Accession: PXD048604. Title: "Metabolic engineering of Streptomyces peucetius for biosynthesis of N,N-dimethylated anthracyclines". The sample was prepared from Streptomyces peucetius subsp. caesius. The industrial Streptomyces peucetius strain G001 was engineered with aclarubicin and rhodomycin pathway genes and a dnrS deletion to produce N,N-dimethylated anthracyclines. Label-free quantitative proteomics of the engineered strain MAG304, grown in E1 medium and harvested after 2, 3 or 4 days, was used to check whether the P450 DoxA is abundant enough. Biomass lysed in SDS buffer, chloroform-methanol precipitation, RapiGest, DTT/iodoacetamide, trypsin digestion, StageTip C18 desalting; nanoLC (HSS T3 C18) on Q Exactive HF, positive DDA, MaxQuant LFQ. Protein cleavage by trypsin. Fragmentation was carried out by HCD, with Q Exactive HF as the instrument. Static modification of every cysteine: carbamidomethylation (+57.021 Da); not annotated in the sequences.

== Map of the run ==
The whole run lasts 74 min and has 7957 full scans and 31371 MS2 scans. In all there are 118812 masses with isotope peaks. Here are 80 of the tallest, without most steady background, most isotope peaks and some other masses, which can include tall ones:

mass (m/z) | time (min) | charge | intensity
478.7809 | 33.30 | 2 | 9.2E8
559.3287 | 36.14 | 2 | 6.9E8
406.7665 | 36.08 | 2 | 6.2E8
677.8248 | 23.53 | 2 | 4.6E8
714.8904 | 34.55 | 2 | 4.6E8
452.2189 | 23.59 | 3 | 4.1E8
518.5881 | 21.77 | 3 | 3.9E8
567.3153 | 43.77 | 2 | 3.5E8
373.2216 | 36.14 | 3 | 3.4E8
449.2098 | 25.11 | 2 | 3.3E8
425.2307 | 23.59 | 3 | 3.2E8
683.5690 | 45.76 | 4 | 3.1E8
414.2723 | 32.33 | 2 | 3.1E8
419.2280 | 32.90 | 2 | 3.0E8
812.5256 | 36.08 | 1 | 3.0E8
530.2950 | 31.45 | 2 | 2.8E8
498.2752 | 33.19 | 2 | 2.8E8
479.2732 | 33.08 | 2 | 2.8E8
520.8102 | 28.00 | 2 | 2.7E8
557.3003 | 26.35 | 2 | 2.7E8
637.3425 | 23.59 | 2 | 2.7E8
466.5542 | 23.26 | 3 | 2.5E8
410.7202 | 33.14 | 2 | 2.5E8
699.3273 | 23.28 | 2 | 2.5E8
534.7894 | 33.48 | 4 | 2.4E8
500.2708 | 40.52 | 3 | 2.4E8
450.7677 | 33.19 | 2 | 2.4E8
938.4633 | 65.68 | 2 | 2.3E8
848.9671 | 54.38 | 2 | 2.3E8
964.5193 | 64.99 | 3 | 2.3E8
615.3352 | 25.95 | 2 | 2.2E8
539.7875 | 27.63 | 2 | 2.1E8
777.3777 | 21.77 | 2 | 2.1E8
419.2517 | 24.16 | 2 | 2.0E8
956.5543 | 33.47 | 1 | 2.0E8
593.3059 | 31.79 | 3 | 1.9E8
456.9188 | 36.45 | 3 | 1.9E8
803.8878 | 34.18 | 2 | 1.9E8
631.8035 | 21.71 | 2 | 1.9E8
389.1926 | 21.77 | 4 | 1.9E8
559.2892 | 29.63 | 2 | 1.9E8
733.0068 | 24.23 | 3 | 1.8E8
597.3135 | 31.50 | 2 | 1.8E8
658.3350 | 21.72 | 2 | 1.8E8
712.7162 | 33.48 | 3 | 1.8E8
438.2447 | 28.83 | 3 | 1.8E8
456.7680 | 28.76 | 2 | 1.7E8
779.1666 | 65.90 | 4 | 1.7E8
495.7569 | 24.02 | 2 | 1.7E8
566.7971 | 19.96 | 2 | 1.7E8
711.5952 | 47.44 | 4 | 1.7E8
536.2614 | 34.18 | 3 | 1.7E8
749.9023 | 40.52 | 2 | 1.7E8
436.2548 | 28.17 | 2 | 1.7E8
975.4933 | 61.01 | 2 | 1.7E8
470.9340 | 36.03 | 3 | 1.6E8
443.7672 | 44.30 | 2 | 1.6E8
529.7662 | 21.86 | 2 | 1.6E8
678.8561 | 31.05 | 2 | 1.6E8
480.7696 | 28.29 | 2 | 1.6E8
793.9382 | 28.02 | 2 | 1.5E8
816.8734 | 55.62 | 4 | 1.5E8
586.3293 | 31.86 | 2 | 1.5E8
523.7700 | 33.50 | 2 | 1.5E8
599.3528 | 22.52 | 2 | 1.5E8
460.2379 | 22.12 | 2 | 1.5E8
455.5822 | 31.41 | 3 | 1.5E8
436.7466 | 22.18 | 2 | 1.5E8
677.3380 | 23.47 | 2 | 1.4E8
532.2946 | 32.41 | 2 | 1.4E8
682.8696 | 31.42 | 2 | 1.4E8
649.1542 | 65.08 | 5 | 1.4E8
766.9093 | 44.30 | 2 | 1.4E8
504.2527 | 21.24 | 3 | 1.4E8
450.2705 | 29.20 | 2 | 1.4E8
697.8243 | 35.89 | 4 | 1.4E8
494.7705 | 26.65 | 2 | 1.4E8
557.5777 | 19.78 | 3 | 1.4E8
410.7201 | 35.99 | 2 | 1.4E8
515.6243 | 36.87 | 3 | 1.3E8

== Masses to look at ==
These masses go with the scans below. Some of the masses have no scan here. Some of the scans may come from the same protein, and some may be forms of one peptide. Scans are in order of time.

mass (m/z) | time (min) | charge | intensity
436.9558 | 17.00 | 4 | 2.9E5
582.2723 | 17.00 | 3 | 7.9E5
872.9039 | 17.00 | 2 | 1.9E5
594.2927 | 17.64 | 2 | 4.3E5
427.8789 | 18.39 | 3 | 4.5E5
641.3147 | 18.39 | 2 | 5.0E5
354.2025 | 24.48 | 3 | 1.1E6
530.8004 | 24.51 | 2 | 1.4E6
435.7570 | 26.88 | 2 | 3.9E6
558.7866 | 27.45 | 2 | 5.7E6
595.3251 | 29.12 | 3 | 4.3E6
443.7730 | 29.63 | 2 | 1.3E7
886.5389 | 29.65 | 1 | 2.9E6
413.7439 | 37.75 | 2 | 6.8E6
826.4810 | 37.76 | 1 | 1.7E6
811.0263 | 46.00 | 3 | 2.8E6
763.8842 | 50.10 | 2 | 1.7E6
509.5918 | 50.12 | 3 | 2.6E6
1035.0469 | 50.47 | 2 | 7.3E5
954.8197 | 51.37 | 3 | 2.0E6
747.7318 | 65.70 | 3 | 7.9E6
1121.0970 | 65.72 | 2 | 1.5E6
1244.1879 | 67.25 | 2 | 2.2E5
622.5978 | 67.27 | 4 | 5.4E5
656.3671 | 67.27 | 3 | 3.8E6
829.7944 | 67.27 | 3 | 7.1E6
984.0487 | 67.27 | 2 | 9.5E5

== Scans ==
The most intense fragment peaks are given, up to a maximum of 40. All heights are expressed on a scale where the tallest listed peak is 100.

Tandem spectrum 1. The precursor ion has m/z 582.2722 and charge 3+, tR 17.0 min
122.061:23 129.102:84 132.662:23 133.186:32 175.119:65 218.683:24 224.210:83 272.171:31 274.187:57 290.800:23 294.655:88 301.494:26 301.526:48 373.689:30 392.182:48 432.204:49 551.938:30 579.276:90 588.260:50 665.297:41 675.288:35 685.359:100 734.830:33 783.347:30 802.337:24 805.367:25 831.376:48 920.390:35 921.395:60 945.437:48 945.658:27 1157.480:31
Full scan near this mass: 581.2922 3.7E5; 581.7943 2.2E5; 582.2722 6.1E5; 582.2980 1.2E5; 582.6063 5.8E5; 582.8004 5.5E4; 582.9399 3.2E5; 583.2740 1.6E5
What each peak is: y1 (175.119), y4++ (294.655), y6-NH3++ (392.182), y3 (432.204), y10++ (579.276), b5 (588.260), y12++ (665.297), b6 (675.288), y13-NH3++ (734.830), y6-NH3 (783.347), b8 (831.376), b9 (945.437), b11 (1157.480)
Assignment: VCRGDSVGNPDRPCR
Conf.: 99%

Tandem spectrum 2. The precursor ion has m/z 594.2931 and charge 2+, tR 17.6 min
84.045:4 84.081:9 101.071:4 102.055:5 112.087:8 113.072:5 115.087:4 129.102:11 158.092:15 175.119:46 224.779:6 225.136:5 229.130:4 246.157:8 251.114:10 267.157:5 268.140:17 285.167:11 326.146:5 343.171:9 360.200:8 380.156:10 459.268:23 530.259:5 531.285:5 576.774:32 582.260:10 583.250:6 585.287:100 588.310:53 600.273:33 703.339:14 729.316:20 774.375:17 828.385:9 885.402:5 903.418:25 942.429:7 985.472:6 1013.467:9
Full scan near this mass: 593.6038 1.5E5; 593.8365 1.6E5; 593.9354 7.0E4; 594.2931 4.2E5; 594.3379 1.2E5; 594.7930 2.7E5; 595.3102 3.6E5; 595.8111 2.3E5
What each peak is: imm E-H2O (84.045), a1 (101.071), imm E (102.055), imm R-NH3 (112.087), y1-NH3 (158.092), y1 (175.119), y2-NH3 (229.130), y2 (246.157), b2-H2O (267.157), b2-NH3 (268.140), b2 (285.167), y3-NH3 (343.171), y3 (360.200), y4 (459.268), y9++ (530.259), b5-H2O (582.260), b5-NH3 (583.250), p-H2O++ (585.287), y5 (588.310), b5 (600.273), y6 (703.339), b6 (729.316), y7 (774.375), b7 (828.385), y8-H2O (885.402), y8 (903.418), b8 (942.429), a9 (985.472), b9 (1013.467)
Assignment: QREADEVNAR
Conf.: 99%

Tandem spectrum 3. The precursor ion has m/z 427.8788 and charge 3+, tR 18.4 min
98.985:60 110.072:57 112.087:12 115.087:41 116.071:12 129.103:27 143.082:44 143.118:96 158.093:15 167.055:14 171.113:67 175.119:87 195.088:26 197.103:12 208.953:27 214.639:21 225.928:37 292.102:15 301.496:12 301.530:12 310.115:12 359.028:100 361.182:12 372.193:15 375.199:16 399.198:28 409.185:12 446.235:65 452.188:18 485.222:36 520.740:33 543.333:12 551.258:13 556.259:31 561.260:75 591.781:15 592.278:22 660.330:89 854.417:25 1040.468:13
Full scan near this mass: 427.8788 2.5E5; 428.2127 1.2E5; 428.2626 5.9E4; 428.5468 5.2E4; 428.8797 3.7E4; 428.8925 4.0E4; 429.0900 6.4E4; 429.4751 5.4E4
What each peak is: imm H (110.072), imm R-NH3 (112.087), int AA-CO (115.087), int AA (143.082), a2 (143.118), y1-NH3 (158.093), b2 (171.113), y1 (175.119), int GH (195.088), int DGH (310.115), b8++ (361.182), y3 (375.199), y7++ (399.198), int DGHV (409.185), y4 (446.235), y9++ (485.222), y10++ (520.740), y11++ (556.259), y5 (561.260), y12++ (591.781), y6 (660.330), y8 (854.417), y10 (1040.468)
Assignment: VAAADGHVDAAER
Conf.: 99%

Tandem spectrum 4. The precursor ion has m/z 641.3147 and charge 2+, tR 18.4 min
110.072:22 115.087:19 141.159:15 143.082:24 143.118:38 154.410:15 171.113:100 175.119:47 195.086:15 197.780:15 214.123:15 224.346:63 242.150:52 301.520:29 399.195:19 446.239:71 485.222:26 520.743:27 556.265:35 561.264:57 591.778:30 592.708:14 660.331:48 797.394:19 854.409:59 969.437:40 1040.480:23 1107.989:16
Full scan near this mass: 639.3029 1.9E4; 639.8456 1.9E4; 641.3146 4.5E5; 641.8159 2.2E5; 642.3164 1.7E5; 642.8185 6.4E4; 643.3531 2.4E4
Same neutral mass as scan 3, in a different charge state and at about the same time. The peaks in common include scan 3's y6, y7++, y8, y9++, y10, y10++, y11++ and y12++.
What each peak is: imm H (110.072), int AA-CO (115.087), int AA (143.082), a2 (143.118), b2 (171.113), y1 (175.119), int GH (195.086), b3 (242.150), y7++ (399.195), y4 (446.239), y9++ (485.222), y10++ (520.743), y11++ (556.265), y5 (561.264), y12++ (591.778), y6 (660.331), y7 (797.394), y8 (854.409), y9 (969.437), y10 (1040.480)
Assignment: VAAADGHVDAAER
Conf.: 99%

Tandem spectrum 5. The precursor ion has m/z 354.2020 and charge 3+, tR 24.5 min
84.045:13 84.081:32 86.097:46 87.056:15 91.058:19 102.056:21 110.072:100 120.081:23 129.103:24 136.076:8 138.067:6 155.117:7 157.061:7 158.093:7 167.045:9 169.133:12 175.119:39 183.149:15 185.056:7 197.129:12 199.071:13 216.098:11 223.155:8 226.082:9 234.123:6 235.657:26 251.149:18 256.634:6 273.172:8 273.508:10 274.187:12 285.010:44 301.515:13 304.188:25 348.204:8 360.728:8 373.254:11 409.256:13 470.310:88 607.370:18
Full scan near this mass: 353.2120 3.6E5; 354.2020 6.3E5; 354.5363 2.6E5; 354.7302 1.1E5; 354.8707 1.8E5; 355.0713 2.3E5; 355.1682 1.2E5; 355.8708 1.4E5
What each peak is: imm E-H2O (84.045), imm L/I (86.097), a1 (87.056), imm E (102.056), imm H (110.072), y1-NH3 (158.093), int PV-CO (169.133), y1 (175.119), int PV (197.129), a2 (216.098), int LH-CO (223.155), b2-H2O (226.082), y4++ (235.657), int LH (251.149), y7+++ (273.172), y2 (274.187), y5++ (304.188), int PLH (348.204), y6++ (360.728), y3 (373.254), y7++ (409.256), y4 (470.310), y5 (607.370)
Assignment: NEPLHPVVR
Conf.: 99%

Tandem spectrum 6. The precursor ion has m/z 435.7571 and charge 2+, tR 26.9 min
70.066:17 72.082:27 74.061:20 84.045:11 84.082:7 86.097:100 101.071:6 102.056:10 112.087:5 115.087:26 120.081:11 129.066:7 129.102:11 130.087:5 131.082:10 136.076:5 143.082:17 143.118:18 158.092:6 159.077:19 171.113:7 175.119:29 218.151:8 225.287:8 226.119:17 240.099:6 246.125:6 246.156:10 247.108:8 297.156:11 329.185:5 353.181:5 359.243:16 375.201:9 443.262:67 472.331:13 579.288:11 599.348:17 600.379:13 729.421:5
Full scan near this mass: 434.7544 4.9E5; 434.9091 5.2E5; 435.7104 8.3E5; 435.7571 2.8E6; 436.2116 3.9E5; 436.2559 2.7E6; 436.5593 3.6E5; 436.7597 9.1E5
What each peak is: imm P (70.066), imm V (72.082), a1 (74.061), imm Q-NH3 (84.045), imm K-NH3 (84.082), imm L/I (86.097), imm Q (101.071), y1-H2O (129.102), y1-NH3 (130.087), a2 (131.082), int GL-CO (143.118), b2 (159.077), int GL (171.113), y2 (218.151), int PQ (226.119), int PQA (297.156), b4 (329.185), y4 (443.262), y6 (599.348)
Assignment: TGLGVPQAK
Conf.: 99%

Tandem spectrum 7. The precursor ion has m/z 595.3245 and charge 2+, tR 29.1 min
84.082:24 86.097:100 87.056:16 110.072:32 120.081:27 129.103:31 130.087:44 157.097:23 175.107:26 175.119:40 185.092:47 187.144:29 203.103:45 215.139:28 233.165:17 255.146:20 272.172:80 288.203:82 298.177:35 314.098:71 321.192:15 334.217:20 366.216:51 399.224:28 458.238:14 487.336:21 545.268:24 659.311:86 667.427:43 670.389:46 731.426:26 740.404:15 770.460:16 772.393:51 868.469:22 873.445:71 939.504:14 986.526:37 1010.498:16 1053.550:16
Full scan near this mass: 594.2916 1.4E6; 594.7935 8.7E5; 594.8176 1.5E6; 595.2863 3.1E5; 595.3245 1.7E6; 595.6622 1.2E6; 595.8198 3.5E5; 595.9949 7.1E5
What each peak is: imm L/I (86.097), imm N (87.056), a2 (175.107), y1 (175.119), b2-H2O (185.092), int TL-CO (187.144), b2 (203.103), int TL (215.139), y2-NH3 (255.146), y2 (272.172), b3-H2O (298.177), b4-H2O (399.224), y4 (458.238), y5 (545.268), y6 (659.311), y7 (772.393), y8 (873.445), y9 (986.526)
Assignment: TTLTINSGEPR as its M+1 isotope
Conf.: 90%

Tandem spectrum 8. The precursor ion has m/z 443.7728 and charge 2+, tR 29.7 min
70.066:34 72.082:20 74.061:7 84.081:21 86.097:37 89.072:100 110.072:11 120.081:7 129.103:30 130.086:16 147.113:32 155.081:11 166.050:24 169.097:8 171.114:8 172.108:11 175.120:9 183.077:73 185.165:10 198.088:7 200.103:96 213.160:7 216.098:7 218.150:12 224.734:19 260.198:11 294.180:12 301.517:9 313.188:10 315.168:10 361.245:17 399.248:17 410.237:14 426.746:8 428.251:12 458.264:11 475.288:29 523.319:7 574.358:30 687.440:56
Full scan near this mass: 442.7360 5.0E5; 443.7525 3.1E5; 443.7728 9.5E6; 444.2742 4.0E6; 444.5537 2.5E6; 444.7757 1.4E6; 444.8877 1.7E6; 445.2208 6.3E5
What each peak is: imm V (72.082), imm T (74.061), imm K-NH3 (84.081), imm L/I (86.097), y1-H2O (129.103), y1-NH3 (130.086), y1 (147.113), a2 (172.108), b2-NH3 (183.077), int LV-CO (185.165), int NT-H2O (198.088), b2 (200.103), int LV (213.160), int NT (216.098), y2 (260.198), b3 (313.188), int VNT (315.168), y3 (361.245), y7-H2O++ (399.248), int LVNT (428.251), y4-NH3 (458.264), y4 (475.288), y5 (574.358), y6 (687.440)
Assignment: AQLVNTLK
Conf.: 99%

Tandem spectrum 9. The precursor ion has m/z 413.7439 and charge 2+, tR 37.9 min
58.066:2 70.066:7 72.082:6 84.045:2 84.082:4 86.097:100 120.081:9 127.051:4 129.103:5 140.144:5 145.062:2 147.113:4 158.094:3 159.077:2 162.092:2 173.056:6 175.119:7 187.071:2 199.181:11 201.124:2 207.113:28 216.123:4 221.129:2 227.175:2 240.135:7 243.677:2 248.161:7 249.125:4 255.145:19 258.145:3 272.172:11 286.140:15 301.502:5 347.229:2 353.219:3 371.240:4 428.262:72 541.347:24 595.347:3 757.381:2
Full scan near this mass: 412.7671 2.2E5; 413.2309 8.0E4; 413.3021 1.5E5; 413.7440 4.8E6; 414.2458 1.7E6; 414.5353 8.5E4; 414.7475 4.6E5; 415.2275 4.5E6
What each peak is: imm P (70.066), imm V (72.082), imm L/I (86.097), a2 (145.062), y1-NH3 (158.094), b2 (173.056), y1 (175.119), int LL-CO (199.181), int LL (227.175), y2-NH3 (255.145), a3 (258.145), y2 (272.172), b3 (286.140), y3 (371.240), y4 (428.262), y5 (541.347)
Assignment: GDLLGVPR
Conf.: 99%

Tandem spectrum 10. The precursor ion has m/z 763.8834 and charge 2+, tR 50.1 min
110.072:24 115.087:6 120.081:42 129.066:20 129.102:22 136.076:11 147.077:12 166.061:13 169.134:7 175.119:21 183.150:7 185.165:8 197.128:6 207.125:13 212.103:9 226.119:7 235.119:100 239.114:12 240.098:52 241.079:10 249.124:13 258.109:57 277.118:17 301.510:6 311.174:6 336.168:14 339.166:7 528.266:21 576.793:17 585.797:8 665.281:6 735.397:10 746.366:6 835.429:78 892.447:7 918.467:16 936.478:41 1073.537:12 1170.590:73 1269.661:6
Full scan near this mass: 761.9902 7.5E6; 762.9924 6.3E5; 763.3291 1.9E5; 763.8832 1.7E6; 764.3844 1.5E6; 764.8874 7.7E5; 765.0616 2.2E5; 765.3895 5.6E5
What each peak is: imm H (110.072), imm F (120.081), int VP-CO (169.134), y1 (175.119), int VP (197.128), int PH-CO (207.125), int PH (235.119), int HT (239.114), b2-H2O (240.098), b2-NH3 (241.079), b2 (258.109), int PHT (336.168), b3-H2O (339.166), y8-H2O++ (528.266), y9-H2O++ (576.793), y9++ (585.797), y6 (835.429), y7-H2O (918.467), y7 (936.478), y8 (1073.537), y9 (1170.590), y10 (1269.661)
Assignment: EQVPHTPVWFMR
Conf.: 99%

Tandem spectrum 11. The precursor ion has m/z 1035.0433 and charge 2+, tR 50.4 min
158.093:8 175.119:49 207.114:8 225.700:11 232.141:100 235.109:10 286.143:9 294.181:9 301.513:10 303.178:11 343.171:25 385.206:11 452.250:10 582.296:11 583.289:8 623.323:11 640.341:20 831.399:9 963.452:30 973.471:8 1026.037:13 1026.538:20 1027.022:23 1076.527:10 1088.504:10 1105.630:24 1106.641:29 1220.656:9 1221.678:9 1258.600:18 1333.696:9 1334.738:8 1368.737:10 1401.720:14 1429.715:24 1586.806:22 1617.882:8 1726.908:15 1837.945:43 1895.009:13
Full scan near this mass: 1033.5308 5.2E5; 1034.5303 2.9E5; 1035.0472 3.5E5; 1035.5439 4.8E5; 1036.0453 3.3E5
What each peak is: y1-NH3 (158.093), y1 (175.119), a2 (207.114), b2 (235.109), b8-NH3 (831.399), b9 (963.452), p-NH3++ (1026.037), p-NH3++ isotope (1026.538), y10 (1105.630), y10 isotope (1106.641), y11 (1220.656)
Assignment: AYAESGRIDYVINTAGVLR as its M+1 isotope
Conf.: 60%

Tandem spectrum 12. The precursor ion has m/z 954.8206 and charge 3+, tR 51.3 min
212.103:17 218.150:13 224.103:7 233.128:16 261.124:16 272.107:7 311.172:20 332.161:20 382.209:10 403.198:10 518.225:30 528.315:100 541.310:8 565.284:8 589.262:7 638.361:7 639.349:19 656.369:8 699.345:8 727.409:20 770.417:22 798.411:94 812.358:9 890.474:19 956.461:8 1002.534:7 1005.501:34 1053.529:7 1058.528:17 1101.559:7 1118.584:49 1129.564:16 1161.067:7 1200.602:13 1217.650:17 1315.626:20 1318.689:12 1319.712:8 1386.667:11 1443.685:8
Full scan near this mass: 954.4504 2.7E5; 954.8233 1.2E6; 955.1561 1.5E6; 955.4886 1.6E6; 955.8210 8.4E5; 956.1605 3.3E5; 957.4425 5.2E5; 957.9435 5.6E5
What each peak is: int PN (212.103), y2 (218.150), int PY-CO (233.128), int PY (261.124), int PNV (311.172), int PYA (332.161), int PNVA (382.209), int PYAA (403.198), int PYAAD (518.225), y5 (528.315), b11++ (565.284), int PYAADA (589.262), y6-NH3 (639.349), y6 (656.369), b7 (699.345), y7 (727.409), a8 (770.417), b8 (798.411), y8 (890.474), y9 (1005.501), b10 (1058.528), y10-NH3 (1101.559), y10 (1118.584), b11 (1129.564), b12 (1200.602), y11 (1217.650), b13 (1315.626), y12 (1318.689), b14 (1386.667), b15 (1443.685)
Assignment: AADDRLGVPYAADAGTTVIDYAQPNVAK
Conf.: 99%

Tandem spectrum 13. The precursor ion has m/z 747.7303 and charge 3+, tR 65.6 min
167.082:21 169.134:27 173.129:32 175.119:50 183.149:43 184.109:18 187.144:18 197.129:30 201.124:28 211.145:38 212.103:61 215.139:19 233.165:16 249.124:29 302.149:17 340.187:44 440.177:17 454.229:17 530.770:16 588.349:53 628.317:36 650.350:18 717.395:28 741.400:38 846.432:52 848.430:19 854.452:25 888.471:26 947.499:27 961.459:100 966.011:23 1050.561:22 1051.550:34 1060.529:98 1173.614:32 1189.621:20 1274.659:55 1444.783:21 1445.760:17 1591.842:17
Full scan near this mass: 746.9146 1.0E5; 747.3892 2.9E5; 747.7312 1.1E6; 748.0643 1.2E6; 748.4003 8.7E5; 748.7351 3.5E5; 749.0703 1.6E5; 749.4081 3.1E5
What each peak is: a2 (169.134), y1 (175.119), int PL-CO (183.149), int PN-CO (184.109), int IT-CO (187.144), b2 (197.129), int PL (211.145), int PN (212.103), int IT (215.139), int PLE (340.187), int NPLE (454.229), y9++ (530.770), y5 (588.349), b6 (650.350), y6 (717.395), y7 (846.432), b8 (854.452), y8 (961.459), y17++ (966.011), b10-H2O (1050.561), b10-NH3 (1051.550), y9 (1060.529), y10 (1173.614), y11 (1274.659), y13 (1444.783), y14 (1591.842)
Assignment: VPNPLEFGITIVDEEGKVER
Conf.: 99%

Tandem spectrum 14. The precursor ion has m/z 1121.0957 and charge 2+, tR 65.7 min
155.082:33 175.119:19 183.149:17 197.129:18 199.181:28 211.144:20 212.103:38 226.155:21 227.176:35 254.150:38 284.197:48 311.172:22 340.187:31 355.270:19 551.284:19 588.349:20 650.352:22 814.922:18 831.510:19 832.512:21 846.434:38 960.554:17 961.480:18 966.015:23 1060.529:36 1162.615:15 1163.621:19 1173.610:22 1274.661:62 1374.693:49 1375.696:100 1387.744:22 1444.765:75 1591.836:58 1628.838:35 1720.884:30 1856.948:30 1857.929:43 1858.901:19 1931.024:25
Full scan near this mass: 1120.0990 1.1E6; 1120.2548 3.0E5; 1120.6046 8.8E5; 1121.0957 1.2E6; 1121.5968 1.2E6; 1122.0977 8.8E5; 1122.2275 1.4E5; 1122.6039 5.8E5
The same neutral mass as scan 13, at another charge and at about the same time. Recurring here: that scan's y5, y7, y9, y10, y11, y13, y14 and y17++.
What each peak is: y1 (175.119), b2 (197.129), b3 (311.172), int PLE (340.187), int PNPLE (551.284), y5 (588.349), b6 (650.352), y7 (846.434), y17++ (966.015), y9 (1060.529), y10 (1173.610), y11 (1274.661), y12 (1387.744), y13 (1444.765), y14 (1591.836), y15 (1720.884), y17 (1931.024)
Assignment: VPNPLEFGITIVDEEGKVER
Conf.: 99%

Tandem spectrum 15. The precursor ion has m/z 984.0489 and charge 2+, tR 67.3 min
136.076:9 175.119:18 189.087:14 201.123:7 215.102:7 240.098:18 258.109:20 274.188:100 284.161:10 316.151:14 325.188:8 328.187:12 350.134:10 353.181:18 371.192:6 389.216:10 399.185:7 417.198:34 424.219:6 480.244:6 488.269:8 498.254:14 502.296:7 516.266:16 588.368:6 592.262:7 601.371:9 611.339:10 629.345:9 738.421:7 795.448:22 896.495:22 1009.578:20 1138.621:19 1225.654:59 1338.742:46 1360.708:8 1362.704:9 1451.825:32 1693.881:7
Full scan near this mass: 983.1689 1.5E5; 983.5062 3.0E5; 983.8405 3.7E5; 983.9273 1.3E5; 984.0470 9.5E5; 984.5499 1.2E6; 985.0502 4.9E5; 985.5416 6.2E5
What each peak is: y1 (175.119), b2 (189.087), int SL (201.123), int DV (215.102), y2 (274.188), b3-H2O (284.161), int SLD (316.151), int LDV (328.187), y3 (389.216), b4-H2O (399.185), b4 (417.198), a5 (488.269), b5-H2O (498.254), y4 (502.296), b5 (516.266), y5 (601.371), b6-H2O (611.339), b6 (629.345), y6 (738.421), y7 (795.448), y8 (896.495), y9 (1009.578), y10 (1138.621), y11 (1225.654), y12 (1338.742), y13 (1451.825)
Assignment: TSLDVLLSELTGHVIDVR
Conf.: 99%

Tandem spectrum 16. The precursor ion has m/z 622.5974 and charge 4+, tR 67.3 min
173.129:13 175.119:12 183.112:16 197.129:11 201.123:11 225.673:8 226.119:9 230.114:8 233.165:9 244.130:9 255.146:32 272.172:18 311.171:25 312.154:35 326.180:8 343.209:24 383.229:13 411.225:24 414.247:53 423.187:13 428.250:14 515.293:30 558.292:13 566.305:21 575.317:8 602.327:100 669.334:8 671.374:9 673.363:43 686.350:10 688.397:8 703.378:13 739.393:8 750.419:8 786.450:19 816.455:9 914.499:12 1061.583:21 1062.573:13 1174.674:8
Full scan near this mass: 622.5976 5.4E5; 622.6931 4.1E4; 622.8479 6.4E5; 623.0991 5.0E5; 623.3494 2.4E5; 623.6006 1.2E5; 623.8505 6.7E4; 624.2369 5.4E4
What each peak is: a2 (173.129), y1 (175.119), b2-H2O (183.112), int PV (197.129), b2 (201.123), int QP (226.119), int TQ (230.114), int DK (244.130), y2-NH3 (255.146), y2 (272.172), b3-H2O (311.171), b3-NH3 (312.154), y3-NH3 (326.180), y3 (343.209), int PVDV (411.225), y4 (414.247), int IADK (428.250), y5 (515.293), int PVDVF (558.292), y6 (602.327), int PVDVFI (671.374), y7 (673.363), b7 (739.393), y8 (786.450), y9 (914.499), y10 (1061.583)
Assignment: VTQPVDVFIADKLFQLASTAAPR
Conf.: 98%

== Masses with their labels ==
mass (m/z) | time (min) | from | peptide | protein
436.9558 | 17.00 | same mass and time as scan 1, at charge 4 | VCRGDSVGNPDRPCR | -
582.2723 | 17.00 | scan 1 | VCRGDSVGNPDRPCR | -
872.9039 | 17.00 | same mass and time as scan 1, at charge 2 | VCRGDSVGNPDRPCR | -
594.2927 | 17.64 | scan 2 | QREADEVNAR | -
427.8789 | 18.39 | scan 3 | VAAADGHVDAAER | TerB family tellurite resistance protein (A0ABY6IIB9)
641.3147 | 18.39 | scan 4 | VAAADGHVDAAER | TerB family tellurite resistance protein (A0ABY6IIB9)
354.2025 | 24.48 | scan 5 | NEPLHPVVR | -
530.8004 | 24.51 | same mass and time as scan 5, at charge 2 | NEPLHPVVR | -
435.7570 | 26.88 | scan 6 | TGLGVPQAK | -
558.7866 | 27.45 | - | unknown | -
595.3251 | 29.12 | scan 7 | TTLTINSGEPR as its M+1 isotope | -
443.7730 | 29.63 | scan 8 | AQLVNTLK | TerB family tellurite resistance protein (A0ABY6IIB9)
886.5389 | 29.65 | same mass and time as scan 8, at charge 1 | AQLVNTLK | TerB family tellurite resistance protein (A0ABY6IIB9)
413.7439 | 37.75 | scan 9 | GDLLGVPR | -
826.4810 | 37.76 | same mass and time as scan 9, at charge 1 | GDLLGVPR | -
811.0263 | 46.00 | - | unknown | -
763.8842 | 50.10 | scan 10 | EQVPHTPVWFMR | -
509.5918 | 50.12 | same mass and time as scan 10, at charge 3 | EQVPHTPVWFMR | -
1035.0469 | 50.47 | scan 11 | AYAESGRIDYVINTAGVLR as its M+1 isotope (uncertain) | ispD, if the peptide is right
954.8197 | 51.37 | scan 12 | AADDRLGVPYAADAGTTVIDYAQPNVAK | -
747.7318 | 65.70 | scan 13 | VPNPLEFGITIVDEEGKVER | -
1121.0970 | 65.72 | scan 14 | VPNPLEFGITIVDEEGKVER | -
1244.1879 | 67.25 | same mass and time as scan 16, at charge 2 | VTQPVDVFIADKLFQLASTAAPR | ispD
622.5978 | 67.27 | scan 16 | VTQPVDVFIADKLFQLASTAAPR | ispD
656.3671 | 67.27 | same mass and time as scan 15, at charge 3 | TSLDVLLSELTGHVIDVR | ispD
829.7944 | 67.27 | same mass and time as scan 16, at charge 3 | VTQPVDVFIADKLFQLASTAAPR | ispD
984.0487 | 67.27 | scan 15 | TSLDVLLSELTGHVIDVR | ispD

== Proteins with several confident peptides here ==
- Scans 3, 4 and 8: 2 peptides of TerB family tellurite resistance protein (OGH68_34355, A0ABY6IIB9). These scans cover residues 45-52 and 78-90 of its 188 residues.
- Scans 15 and 16: 2 peptides of 2-C-methyl-D-erythritol 4-phosphate cytidylyltransferase (ispD, A0ABY6I547). These scans cover residues 231-253 and 454-471 of its 499 residues. Scan 11 may belong here too.